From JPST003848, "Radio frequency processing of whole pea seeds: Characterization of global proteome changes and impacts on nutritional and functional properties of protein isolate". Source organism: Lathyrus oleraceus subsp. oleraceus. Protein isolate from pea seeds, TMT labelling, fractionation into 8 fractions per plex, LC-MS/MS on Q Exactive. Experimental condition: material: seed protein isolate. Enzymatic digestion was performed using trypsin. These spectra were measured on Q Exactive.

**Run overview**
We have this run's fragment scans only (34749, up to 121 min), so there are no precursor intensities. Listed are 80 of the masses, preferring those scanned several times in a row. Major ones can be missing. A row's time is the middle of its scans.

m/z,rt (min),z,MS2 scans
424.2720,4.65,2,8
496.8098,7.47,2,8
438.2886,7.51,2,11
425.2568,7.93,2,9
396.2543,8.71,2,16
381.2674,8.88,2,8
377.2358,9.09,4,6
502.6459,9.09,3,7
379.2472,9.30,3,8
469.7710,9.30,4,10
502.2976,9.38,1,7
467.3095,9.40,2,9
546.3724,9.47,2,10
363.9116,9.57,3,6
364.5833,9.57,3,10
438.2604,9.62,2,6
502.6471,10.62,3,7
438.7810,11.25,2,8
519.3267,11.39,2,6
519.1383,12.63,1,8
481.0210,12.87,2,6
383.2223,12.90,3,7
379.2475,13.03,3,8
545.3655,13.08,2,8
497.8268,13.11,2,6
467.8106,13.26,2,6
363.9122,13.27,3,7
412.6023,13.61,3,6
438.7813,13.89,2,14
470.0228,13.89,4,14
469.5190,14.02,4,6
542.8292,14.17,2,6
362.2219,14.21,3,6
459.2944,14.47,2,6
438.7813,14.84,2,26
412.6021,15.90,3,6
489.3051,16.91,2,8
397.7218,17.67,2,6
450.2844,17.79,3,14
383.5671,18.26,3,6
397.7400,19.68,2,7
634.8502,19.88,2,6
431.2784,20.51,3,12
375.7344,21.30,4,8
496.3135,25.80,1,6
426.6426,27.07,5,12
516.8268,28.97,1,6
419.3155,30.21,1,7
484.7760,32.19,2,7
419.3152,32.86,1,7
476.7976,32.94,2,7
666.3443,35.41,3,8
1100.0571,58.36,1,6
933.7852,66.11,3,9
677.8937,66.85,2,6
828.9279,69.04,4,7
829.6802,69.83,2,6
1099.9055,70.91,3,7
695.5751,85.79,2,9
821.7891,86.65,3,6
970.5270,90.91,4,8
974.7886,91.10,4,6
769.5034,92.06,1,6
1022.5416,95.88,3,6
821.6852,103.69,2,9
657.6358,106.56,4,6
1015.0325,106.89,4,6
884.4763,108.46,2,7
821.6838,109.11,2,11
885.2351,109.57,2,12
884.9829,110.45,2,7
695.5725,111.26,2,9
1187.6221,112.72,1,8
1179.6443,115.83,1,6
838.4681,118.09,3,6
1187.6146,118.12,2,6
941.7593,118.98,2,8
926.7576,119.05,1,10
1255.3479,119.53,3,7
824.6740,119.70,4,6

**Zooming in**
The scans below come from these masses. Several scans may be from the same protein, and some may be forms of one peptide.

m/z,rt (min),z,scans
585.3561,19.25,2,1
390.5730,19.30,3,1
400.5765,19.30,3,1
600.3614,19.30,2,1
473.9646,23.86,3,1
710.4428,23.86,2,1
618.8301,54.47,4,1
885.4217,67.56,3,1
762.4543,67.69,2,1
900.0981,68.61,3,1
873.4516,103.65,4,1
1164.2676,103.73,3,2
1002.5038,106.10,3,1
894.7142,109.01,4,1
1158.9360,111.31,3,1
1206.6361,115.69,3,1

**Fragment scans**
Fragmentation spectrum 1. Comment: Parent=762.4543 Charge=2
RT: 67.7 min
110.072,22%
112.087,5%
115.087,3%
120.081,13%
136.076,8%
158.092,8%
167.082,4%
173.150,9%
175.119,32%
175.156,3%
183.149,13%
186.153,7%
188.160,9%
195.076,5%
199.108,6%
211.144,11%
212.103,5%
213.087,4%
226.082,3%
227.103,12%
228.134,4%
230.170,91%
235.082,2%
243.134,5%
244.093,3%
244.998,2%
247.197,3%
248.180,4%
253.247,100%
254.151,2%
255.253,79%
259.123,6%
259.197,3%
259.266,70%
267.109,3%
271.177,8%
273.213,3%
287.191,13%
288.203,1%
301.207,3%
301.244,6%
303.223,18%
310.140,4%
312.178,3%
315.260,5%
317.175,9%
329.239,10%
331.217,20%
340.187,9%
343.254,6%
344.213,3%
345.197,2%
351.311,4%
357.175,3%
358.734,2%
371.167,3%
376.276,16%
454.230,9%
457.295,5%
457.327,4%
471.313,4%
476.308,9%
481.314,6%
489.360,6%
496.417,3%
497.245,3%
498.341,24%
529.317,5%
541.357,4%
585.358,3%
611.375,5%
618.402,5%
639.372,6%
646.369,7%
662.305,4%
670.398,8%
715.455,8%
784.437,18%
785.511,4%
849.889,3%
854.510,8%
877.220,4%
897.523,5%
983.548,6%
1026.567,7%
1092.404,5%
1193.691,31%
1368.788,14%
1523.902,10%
Peak identities:
y1 175.119
y2 288.203
y4 498.341
y7 854.510
y8 983.548
y10 1193.691
b1 331.217
b3 541.357
b4 670.398
b5 784.437
b6 897.523
b7 1026.567
y1-NH3 158.092
y2-NH3 271.177
y4-NH3 481.314
a1 303.223
prec 1523.902
PLE internal 340.187
LEN internal 357.175
PLEN internal 454.230
imm(R-NH3) 112.087
whole tag 230.170
Sequence: (+229.16)-TPLENLEPILR, secure

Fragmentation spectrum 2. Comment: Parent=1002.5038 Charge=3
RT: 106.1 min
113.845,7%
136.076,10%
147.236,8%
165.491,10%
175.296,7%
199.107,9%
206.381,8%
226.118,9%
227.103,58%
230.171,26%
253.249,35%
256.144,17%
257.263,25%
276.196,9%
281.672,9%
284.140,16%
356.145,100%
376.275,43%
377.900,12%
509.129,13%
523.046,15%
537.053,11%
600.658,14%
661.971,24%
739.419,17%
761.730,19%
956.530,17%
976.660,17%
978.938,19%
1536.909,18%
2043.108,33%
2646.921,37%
Peak identities: no ion series assigned
Sequence: not identified

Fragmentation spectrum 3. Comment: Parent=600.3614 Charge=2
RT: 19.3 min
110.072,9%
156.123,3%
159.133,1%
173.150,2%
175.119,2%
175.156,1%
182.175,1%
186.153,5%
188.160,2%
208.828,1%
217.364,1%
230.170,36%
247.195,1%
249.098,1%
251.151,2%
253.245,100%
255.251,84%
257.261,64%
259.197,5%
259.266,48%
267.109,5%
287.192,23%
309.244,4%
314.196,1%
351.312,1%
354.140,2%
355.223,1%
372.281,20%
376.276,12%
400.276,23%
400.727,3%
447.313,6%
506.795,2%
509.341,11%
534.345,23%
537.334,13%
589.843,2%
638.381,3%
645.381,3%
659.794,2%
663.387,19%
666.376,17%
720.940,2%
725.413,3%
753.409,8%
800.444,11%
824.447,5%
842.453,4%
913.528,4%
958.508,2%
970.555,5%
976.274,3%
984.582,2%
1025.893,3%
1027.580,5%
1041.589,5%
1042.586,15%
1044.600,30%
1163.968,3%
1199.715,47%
Peak identities:
y1 376.276
y2 447.313
y3 534.345
y4 663.387
y5 800.444
y5^2 400.727
y6 913.528
b1 287.192
b2 400.276
b3 537.334
b4 666.376
b5 753.409
b6 824.447
y4-H2O 645.381
a1 259.197
a2 372.281
a3 509.341
a4 638.381
a5 725.413
prec 1199.715
HES internal 354.140
imm(H) 110.072
whole tag 230.170
Sequence: (+229.16)-GLHESAK(+229.16), secure

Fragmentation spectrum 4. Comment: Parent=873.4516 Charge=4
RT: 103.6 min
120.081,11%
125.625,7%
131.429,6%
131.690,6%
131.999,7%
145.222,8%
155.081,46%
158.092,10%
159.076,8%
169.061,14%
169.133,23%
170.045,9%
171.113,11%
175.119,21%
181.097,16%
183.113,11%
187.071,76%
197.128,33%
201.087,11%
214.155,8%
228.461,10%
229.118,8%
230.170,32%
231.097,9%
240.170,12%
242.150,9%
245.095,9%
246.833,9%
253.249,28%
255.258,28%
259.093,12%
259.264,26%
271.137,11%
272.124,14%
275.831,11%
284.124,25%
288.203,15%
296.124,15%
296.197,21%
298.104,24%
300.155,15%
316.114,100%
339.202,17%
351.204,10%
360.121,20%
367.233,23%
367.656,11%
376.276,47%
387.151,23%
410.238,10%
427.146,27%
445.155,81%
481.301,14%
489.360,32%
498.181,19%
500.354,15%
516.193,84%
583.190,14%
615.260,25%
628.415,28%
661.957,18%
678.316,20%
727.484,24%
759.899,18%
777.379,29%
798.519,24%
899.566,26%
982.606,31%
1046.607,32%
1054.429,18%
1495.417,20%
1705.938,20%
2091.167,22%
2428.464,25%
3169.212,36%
Peak identities:
y1 175.119
y2 288.203
y4 500.354
y5 628.415
y6 727.484
y7 798.519
y8 899.566
y9 1046.607
y13^2 759.899
b2 187.071
b3 316.114
b4 445.155
b5 516.193
b6 615.260
y1-NH3 158.092
y9-CH4SO 982.606
b2-H2O 169.061
b3-H2O 298.104
b4-H2O 427.146
b5-H2O 498.181
a2 159.076
PG internal 155.081
PV-CO internal 169.133
AV internal 171.113
PV internal 197.128
EA internal 201.087
QL-CO internal 214.155
DI internal 229.118
EE-CO internal 231.097
QL internal 242.150
PM(+15.99) internal 245.095
EE internal 259.093
AAE internal 272.124
PGE internal 284.124
PVV internal 296.197
EAV internal 300.155
VAAP internal 339.202
PM(+15.99)D internal 360.121
PVVA internal 367.233
GEEA internal 387.151
Sequence: (+42.01)-SGEEAVVAAEPVVAAPGIPGEPM(+15.99)DIM(+15.99)TAVQLVLR, probable

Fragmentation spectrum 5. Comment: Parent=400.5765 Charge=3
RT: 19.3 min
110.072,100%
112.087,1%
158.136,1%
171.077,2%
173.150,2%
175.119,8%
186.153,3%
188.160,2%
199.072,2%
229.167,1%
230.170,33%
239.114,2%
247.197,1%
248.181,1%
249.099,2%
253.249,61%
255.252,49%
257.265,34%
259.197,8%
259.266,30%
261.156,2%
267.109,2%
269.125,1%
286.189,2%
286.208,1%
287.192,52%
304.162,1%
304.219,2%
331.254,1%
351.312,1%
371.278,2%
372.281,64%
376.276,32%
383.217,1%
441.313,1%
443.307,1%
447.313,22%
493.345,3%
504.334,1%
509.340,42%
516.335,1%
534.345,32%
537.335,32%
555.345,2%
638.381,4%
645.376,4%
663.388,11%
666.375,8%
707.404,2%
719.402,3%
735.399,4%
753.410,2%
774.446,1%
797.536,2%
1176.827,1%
The same neutral mass as scan 3, in a different charge state and at about the same time. Shared peaks include that scan's b1, b3, b4, b5, y1, y2, y3 and y4.
Peak identities:
y1 376.276
y2 447.313
y3 534.345
y4 663.388
b1 287.192
b3 537.335
b4 666.375
b5 753.410
y3-H2O 516.335
y4-H2O 645.376
b5-H2O 735.399
a1 259.197
a2 372.281
a3 509.340
a4 638.381
HE-CO internal 239.114
HE-H2O internal 249.099
HE internal 267.109
imm(H) 110.072
whole tag 230.170
Sequence: (+229.16)-GLHESAK(+229.16), secure

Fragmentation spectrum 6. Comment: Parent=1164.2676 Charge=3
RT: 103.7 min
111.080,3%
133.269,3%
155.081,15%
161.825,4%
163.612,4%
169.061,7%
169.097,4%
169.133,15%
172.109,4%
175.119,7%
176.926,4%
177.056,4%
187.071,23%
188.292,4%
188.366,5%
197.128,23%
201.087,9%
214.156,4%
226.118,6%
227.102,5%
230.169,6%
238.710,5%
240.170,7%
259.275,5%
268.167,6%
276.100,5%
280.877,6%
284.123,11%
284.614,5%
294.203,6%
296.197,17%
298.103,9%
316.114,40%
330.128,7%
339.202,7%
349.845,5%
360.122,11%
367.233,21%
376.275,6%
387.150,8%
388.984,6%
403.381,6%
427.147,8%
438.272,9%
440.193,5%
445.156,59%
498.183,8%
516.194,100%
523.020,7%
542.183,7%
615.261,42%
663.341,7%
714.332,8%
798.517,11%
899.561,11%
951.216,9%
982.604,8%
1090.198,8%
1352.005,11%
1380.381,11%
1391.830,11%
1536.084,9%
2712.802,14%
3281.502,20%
The same neutral mass as scan 4, in a different charge state and at about the same time. Recurring here: scan 4's b2, b3, b4, b5, b6, y1, y7 and y8.
Peak identities:
y1 175.119
y7 798.517
y8 899.561
b2 187.071
b3 316.114
b4 445.156
b5 516.194
b6 615.261
b7 714.332
y9-CH4SO 982.604
b2-H2O 169.061
b3-H2O 298.103
b4-H2O 427.147
b5-H2O 498.183
PG internal 155.081
AP internal 169.097
PV-CO internal 169.133
PV internal 197.128
EA internal 201.087
APG internal 226.118
EP internal 227.102
PGI internal 268.167
PGE internal 284.123
PVV internal 296.197
EEA internal 330.128
VAAP internal 339.202
PM(+15.99)D internal 360.122
PVVA internal 367.233
GEEA internal 387.150
PVVAA internal 438.272
Sequence: (+42.01)-SGEEAVVAAEPVVAAPGIPGEPM(+15.99)DIM(+15.99)TAVQLVLR, probable

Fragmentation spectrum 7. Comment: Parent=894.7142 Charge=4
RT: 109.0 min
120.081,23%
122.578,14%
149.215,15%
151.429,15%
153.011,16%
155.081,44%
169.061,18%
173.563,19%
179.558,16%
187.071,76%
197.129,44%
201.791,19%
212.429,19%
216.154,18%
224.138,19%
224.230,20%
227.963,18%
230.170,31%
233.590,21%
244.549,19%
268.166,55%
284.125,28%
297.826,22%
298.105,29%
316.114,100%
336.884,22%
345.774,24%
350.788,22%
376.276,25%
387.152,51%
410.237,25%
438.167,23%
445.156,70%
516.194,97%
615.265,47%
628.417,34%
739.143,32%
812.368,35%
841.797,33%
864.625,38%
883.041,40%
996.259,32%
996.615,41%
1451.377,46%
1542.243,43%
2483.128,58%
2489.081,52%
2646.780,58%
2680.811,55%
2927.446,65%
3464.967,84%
Peak identities:
y5 628.417
b2 187.071
b3 316.114
b4 445.156
b5 516.194
b6 615.265
y9-CH4SO 996.615
b2-H2O 169.061
b3-H2O 298.105
PVA internal 268.166
PGE internal 284.125
GEEA internal 387.152
PVAAA internal 410.237
Sequence: (+42.01)-SGEEAVVVAEPVAAAAPGIPGEPM(+15.99)DIM(+15.99)TALQLVLR, uncertain

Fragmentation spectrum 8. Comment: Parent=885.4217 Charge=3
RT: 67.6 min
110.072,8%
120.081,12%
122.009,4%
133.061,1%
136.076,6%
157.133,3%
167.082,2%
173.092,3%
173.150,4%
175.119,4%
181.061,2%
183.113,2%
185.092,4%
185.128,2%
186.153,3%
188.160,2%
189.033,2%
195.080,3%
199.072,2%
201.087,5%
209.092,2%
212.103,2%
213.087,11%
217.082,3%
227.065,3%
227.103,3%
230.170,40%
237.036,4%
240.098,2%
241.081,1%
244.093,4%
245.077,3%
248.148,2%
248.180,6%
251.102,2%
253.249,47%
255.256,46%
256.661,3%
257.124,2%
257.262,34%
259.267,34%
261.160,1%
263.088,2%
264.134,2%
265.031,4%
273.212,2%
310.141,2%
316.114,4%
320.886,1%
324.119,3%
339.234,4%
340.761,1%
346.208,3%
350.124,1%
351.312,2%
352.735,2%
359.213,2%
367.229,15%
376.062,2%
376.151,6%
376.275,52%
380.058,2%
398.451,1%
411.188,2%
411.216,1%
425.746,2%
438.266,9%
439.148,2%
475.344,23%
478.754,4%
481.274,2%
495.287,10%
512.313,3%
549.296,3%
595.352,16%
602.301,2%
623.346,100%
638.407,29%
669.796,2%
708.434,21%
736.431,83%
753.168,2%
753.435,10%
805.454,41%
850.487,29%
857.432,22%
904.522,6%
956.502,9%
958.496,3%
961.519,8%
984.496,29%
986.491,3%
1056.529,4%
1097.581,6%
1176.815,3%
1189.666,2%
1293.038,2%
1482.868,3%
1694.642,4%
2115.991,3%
Peak identities:
y1 376.275
y2 475.344
y3 638.407
y4 753.435
y5 850.487
y5^2 425.746
b1 367.229
b2 438.266
b3 495.287
b3^2 248.148
b4 623.346
b5 736.431
b7 984.496
b8 1097.581
b8^2 549.296
y6-NH3 961.519
a1 339.234
a4 595.352
a5 708.434
a7 956.502
LA-CO internal 157.133
AE-CO internal 173.092
PD-CO internal 185.092
LA internal 185.128
AE internal 201.087
PD internal 213.087
ED-CO internal 217.082
ED-H2O internal 227.065
DC[+45.9877]-CO internal 237.036
DQ internal 244.093
ED internal 245.077
AGQ internal 257.124
LC[+45.9877] internal 263.088
DC[+45.9877] internal 265.031
AED internal 316.114
PDY internal 376.151
DC[+45.9877]D internal 380.058
imm(H) 110.072
imm(Y) 136.076
whole tag 230.170
Sequence: [+229.1629]-HAGQLC[+45.9877]VLAEDC[+45.9877]DQPDYVK[+229.1629], probable

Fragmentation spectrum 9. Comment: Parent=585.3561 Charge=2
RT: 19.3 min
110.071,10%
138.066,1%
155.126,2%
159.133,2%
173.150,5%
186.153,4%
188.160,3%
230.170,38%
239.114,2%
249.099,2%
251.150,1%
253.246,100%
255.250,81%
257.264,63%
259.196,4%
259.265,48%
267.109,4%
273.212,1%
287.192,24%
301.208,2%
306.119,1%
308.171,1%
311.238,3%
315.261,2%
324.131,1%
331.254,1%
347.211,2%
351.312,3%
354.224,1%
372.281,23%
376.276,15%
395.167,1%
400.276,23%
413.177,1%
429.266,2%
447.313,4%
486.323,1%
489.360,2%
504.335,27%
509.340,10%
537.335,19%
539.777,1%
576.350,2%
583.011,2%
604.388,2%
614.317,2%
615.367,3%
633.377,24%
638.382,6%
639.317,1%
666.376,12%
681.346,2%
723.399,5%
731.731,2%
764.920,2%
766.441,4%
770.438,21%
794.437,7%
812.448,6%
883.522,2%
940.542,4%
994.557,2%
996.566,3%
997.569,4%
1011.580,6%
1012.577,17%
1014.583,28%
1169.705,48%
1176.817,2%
Peak identities:
y1 376.276
y2 447.313
y3 504.335
y4 633.377
y5 770.438
y6 883.522
b1 287.192
b2 400.276
b3 537.335
b4 666.376
b5 723.399
b6 794.437
y3-H2O 486.323
y4-H2O 615.367
a1 259.196
a2 372.281
a3 509.340
a4 638.382
a6 766.441
prec-H2O^2 576.350
prec 1169.705
HEG-H2O internal 306.119
HEG internal 324.131
HEGA internal 395.167
imm(H) 110.071
whole tag 230.170
Sequence: (+229.16)-GLHEGAK(+229.16), secure

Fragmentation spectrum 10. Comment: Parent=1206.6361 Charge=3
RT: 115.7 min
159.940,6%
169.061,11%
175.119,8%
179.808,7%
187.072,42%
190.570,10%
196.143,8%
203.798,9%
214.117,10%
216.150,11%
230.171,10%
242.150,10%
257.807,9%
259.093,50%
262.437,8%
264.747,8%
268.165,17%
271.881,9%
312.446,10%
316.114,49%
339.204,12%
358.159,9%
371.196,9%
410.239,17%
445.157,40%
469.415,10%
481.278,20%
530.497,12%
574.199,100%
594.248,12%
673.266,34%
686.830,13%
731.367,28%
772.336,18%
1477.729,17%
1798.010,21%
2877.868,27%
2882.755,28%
Peak identities:
y1 175.119
b2 187.072
b3 316.114
b4 445.157
b5 574.199
b6 673.266
b7 772.336
b2-H2O 169.061
AAA internal 214.117
LQ internal 242.150
EE internal 259.093
PVA internal 268.165
PVAA internal 339.204
EEV internal 358.159
AAVE internal 371.196
PVAAA internal 410.239
PVAAAA internal 481.278
Sequence: (+42.01)-SGEEEVVAAVEPVAAAAVIPGEPMDIMTALQLVLR, uncertain

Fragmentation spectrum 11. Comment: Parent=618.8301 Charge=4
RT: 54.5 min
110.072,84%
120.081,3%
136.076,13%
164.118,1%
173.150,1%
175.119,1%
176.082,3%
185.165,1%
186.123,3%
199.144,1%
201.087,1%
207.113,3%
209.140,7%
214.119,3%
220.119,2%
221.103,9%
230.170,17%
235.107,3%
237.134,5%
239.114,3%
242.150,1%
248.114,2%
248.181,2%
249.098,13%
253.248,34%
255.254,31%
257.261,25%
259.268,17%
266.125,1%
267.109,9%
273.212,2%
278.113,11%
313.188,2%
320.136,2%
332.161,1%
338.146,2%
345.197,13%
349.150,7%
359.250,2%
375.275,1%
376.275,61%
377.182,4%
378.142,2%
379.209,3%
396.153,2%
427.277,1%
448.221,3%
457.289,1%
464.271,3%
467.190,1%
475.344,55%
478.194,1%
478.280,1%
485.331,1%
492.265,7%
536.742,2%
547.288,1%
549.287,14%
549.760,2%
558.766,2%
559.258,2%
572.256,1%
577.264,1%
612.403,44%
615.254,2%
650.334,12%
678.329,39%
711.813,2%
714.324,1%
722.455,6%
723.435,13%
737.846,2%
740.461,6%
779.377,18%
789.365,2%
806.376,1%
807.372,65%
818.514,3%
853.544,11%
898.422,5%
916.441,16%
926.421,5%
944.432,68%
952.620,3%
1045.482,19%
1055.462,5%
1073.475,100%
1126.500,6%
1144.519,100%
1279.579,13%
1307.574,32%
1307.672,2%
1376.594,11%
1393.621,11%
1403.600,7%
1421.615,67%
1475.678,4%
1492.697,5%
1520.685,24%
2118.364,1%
Peak identities:
y1 376.275
y2 475.344
y3 612.403
y4 740.461
y5 853.544
y5^2 427.277
y6 952.620
b1 345.197
b2 492.265
b3 549.287
b4 678.329
b5 807.372
b6 944.432
b7 1073.475
b8 1144.519
b9 1307.574
b10 1421.615
b11 1520.685
y1-NH3 359.250
y4-H2O 722.455
y4-NH3 723.435
b5-H2O 789.365
b6-H2O 926.421
b7-H2O 1055.462
b8-H2O 1126.500
b10-H2O 1403.600
a2 464.271
a4 650.334
a5 779.377
a6 916.441
a7 1045.482
a9 1279.579
a10 1393.621
a11 1492.697
NV-CO internal 186.123
VV internal 199.144
EA internal 201.087
AY-CO internal 207.113
HV-CO internal 209.140
NV internal 214.119
AY internal 235.107
HV internal 237.134
EH-CO internal 239.114
LQ internal 242.150
EH-H2O internal 249.098
QH internal 266.125
EH internal 267.109
YN internal 278.113
NVV internal 313.188
HEA-H2O internal 320.136
HEA internal 338.146
AYN internal 349.150
YNV internal 377.182
EEH-H2O internal 378.142
LQH internal 379.209
EEH internal 396.153
AYNV internal 448.221
EHEA internal 467.190
EAYN internal 478.194
VLQH internal 478.280
imm(H) 110.072
imm(F) 120.081
imm(Y) 136.076
whole tag 230.170
Sequence: (+229.16)-DFGEEHEAYNVVLQHVK(+229.16), secure

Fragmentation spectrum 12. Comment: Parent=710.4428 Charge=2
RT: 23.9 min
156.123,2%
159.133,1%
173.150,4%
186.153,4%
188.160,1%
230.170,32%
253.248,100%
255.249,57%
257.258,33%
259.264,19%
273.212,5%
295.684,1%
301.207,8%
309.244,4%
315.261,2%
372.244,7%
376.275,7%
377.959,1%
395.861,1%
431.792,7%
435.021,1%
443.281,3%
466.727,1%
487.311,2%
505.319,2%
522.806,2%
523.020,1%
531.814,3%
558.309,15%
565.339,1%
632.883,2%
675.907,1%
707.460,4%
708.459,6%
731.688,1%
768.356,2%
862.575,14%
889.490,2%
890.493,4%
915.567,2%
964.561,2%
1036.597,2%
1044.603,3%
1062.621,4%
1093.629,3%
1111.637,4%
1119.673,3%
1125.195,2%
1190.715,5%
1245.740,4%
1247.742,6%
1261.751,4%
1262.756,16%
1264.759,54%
Peak identities:
y1 376.275
y2 505.319
y3 862.575
y6 1119.673
b1 301.207
b2 372.244
b3 443.281
b4 558.309
b5 915.567
b6 1044.603
b6^2 522.806
y2-H2O 487.311
a1 273.212
whole tag 230.170
Sequence: (+229.16)-AAADK(+229.16)EK(+229.16), secure

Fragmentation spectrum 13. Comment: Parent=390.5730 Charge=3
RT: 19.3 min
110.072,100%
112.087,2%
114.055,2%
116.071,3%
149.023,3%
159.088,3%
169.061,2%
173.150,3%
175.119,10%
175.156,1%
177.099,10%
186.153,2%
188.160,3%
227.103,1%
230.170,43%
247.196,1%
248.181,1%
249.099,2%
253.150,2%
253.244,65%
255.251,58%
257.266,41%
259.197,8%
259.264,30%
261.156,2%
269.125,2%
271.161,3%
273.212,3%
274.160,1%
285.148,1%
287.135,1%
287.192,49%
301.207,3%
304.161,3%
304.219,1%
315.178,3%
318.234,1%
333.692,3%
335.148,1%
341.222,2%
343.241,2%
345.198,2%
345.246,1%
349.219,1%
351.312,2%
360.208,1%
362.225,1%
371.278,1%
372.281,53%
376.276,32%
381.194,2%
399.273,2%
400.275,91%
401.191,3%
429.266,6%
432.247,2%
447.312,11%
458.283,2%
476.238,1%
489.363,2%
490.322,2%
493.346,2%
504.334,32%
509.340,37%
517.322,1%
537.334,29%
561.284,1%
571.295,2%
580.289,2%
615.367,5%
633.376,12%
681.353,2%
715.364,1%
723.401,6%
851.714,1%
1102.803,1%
Same neutral mass as scan 9, in a different charge state and at about the same time. Shared peaks include that scan's b1, b2, b3, b5, y1, y2, y3 and y4.
Peak identities:
y1 376.276
y2 447.312
y3 504.334
y4 633.376
b1 287.192
b2 400.275
b3 537.334
b4^2 333.692
b5 723.401
y4-H2O 615.367
a1 259.197
a2 372.281
a3 509.340
imm(H) 110.072
whole tag 230.170
Sequence: (+229.16)-GLHEGAK(+229.16), secure

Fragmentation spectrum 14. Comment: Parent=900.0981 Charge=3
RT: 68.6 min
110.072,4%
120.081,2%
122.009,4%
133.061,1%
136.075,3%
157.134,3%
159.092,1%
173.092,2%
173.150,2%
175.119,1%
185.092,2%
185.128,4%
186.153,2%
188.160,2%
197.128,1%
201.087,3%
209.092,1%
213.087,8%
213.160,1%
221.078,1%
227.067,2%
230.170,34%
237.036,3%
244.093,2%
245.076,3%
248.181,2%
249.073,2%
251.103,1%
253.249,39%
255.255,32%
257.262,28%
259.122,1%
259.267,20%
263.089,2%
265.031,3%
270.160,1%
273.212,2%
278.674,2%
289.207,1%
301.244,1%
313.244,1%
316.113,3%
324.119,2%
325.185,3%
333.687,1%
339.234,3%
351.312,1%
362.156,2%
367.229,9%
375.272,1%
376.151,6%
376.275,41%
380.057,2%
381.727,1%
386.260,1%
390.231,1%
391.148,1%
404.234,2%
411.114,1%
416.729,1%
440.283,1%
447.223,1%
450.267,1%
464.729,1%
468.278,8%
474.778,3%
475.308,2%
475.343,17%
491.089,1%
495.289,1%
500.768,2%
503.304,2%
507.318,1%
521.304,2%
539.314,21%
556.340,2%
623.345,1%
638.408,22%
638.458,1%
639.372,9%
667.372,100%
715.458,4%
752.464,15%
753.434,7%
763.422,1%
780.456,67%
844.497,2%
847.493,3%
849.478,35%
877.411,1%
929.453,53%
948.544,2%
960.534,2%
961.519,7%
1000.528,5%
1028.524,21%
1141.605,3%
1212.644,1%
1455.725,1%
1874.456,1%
Peak identities:
y1 376.275
y2 475.343
y3 638.408
y4 753.434
b1 367.229
b2 468.278
b3 539.314
b3^2 270.160
b4 667.372
b5 780.456
b6 929.453
b7 1028.524
b8 1141.605
b9 1212.644
y6-H2O 960.534
y6-NH3 961.519
b2-H2O 450.267
b3-H2O 521.304
b4-H2O^2 325.185
b5-H2O^2 381.727
a1 339.234
a2 440.283
a5 752.464
a7 1000.528
LA-CO internal 157.134
TA internal 173.092
PD-CO internal 185.092
LA internal 185.128
AE internal 201.087
PD internal 213.087
VL internal 213.160
C[+45.9877]V-CO internal 221.078
ED-H2O internal 227.067
DC[+45.9877]-CO internal 237.036
DQ internal 244.093
ED internal 245.076
C[+45.9877]V internal 249.073
LC[+45.9877] internal 263.089
DC[+45.9877] internal 265.031
AED internal 316.113
LC[+45.9877]V internal 362.156
PDY internal 376.151
DC[+45.9877]D internal 380.057
QLC[+45.9877] internal 391.148
imm(H) 110.072
imm(Y) 136.075
whole tag 230.170
Sequence: [+229.1629]-HTAQLC[+45.9877]VLAEDC[+45.9877]DQPDYVK[+229.1629], probable

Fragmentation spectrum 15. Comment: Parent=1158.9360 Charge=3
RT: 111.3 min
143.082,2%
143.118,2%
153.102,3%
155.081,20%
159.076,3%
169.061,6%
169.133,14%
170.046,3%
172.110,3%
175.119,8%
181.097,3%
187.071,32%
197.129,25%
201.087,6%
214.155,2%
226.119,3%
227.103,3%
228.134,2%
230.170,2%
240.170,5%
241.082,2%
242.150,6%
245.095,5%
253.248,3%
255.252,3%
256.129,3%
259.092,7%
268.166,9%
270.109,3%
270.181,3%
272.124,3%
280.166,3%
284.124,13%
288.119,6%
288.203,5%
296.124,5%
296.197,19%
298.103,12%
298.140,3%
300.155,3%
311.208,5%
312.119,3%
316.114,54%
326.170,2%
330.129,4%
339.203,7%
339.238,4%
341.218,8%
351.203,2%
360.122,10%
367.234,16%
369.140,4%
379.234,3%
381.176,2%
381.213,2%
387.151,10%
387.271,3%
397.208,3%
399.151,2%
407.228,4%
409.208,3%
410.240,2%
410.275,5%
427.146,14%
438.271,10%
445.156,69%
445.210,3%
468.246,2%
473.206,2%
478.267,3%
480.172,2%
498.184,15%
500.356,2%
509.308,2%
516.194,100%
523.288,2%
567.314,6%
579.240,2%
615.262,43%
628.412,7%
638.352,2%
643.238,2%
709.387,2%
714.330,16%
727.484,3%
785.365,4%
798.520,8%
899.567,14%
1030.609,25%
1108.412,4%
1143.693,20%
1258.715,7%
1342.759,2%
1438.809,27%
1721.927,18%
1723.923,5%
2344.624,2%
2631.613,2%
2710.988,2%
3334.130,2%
Relative to scan 4, the neutral mass is about 15.99 Da lighter. Shared peaks include scan 4's b6, y1, y2, y4, y5, y6, y7 and y8. Shifted by that mass: scan 4's y9 to 1030.609.
Peak identities:
y1 175.119
y2 288.203
y3 387.271
y4 500.356
y5 628.412
y6 727.484
y7 798.520
y8 899.567
y9 1030.609
y10 1143.693
y11 1258.715
b2 187.071
b3 316.114
b4 445.156
b5 516.194
b6 615.262
b7 714.330
b8 785.365
y13-CH4SO 1438.809
y16-CH4SO 1721.927
b2-H2O 169.061
b3-H2O 298.103
b4-H2O 427.146
b5-H2O 498.184
a2 159.076
a3 288.119
AA internal 143.082
PG internal 155.081
PV-CO internal 169.133
PV internal 197.129
EA internal 201.087
QL-CO internal 214.155
APG internal 226.119
EP internal 227.103
VQ internal 228.134
EE-H2O internal 241.082
QL internal 242.150
PM(+15.99) internal 245.095
EE internal 259.092
PGI internal 268.166
AVV internal 270.181
AAE internal 272.124
PGE internal 284.124
PVV internal 296.197
AEP internal 298.140
EAV internal 300.155
EEA-H2O internal 312.119
EPV internal 326.170
EEA internal 330.129
VAAP internal 339.203
VQL internal 341.218
PM(+15.99)D internal 360.122
PVVA internal 367.234
PGEP internal 381.176
GEEA internal 387.151
AEPV internal 397.208
PVVAA internal 438.271
PM(+15.99)DI internal 473.206
PGEPM(+15.99)D internal 643.238
Sequence: (+42.01)-SGEEAVVAAEPVVAAPGIPGEPM(+15.99)DIMTAVQLVLR, probable

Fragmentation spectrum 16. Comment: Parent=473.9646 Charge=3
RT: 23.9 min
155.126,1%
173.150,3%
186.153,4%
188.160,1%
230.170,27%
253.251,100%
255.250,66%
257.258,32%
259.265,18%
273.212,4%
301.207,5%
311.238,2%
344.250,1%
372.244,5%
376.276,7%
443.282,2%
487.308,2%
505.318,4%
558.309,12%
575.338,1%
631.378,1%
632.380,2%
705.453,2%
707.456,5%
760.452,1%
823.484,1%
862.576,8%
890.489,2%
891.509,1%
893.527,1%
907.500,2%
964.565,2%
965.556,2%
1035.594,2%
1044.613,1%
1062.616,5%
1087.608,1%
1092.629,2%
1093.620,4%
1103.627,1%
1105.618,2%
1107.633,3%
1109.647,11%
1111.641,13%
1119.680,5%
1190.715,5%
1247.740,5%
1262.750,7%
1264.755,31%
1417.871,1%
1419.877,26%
Same neutral mass as scan 12, at another charge and at about the same time. The peaks in common include scan 12's b2, b3, b4, b6, y1, y2, y3 and y6.
Peak identities:
y1 376.276
y2 505.318
y3 862.576
y6 1119.680
b1 301.207
b2 372.244
b3 443.282
b4 558.309
b6 1044.613
y2-H2O 487.308
a1 273.212
a2 344.250
prec 1419.877
whole tag 230.170
Sequence: (+229.16)-AAADK(+229.16)EK(+229.16), probable

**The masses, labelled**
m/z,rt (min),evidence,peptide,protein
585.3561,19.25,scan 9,(+229.16)-GLHEGAK(+229.16),40S ribosomal protein S12 (A0A9D4YIF1)
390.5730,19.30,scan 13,(+229.16)-GLHEGAK(+229.16),40S ribosomal protein S12 (A0A9D4YIF1)
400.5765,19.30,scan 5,(+229.16)-GLHESAK(+229.16),a variant or close relative of 40S ribosomal protein S12 (A0A9D4YIF1)
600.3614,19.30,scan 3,(+229.16)-GLHESAK(+229.16),a variant or close relative of 40S ribosomal protein S12 (A0A9D4YIF1)
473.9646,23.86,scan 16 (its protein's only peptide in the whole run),(+229.16)-AAADK(+229.16)EK(+229.16),60S ribosomal protein L26A (A0A9D5B266) (rests on one peptide)
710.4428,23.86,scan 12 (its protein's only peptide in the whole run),(+229.16)-AAADK(+229.16)EK(+229.16),60S ribosomal protein L26A (A0A9D5B266) (rests on one peptide)
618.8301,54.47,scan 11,(+229.16)-DFGEEHEAYNVVLQHVK(+229.16),40S ribosomal protein S12 (A0A9D4YIF1)
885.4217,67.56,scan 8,[+229.1629]-HAGQLC[+45.9877]VLAEDC[+45.9877]DQPDYVK[+229.1629],a variant or close relative of 40S ribosomal protein S12 (A0A9D4YIF1)
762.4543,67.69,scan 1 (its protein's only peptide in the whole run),(+229.16)-TPLENLEPILR,Protein ROOT HAIR DEFECTIVE 3 homolog (A0A9D5GZD3) (rests on one peptide)
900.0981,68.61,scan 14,[+229.1629]-HTAQLC[+45.9877]VLAEDC[+45.9877]DQPDYVK[+229.1629],40S ribosomal protein S12 (A0A9D4YIF1)
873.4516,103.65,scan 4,(+42.01)-SGEEAVVAAEPVVAAPGIPGEPM(+15.99)DIM(+15.99)TAVQLVLR,a variant or close relative of 40S ribosomal protein S12 (A0A9D4YIF1)
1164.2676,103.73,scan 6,(+42.01)-SGEEAVVAAEPVVAAPGIPGEPM(+15.99)DIM(+15.99)TAVQLVLR,a variant or close relative of 40S ribosomal protein S12 (A0A9D4YIF1)
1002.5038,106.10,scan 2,unknown,-
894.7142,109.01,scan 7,(+42.01)-SGEEAVVVAEPVAAAAPGIPGEPM(+15.99)DIM(+15.99)TALQLVLR (uncertain),"a variant or close relative of 40S ribosomal protein S12 (A0A9D4YIF1), if the peptide is right"
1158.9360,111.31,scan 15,(+42.01)-SGEEAVVAAEPVVAAPGIPGEPM(+15.99)DIMTAVQLVLR,a variant or close relative of 40S ribosomal protein S12 (A0A9D4YIF1)
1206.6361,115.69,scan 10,(+42.01)-SGEEEVVAAVEPVAAAAVIPGEPMDIMTALQLVLR (uncertain),"40S ribosomal protein S12 (A0A9D4YIF1), if the peptide is right"

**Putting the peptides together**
- Scans 3, 4, 5, 6, 8, 9, 11, 13, 14 and 15: 6 peptides of 40S ribosomal protein S12 (KIW84_025165, A0A9D4YIF1) or of its close relatives. Scans 7 and 10 may belong here too.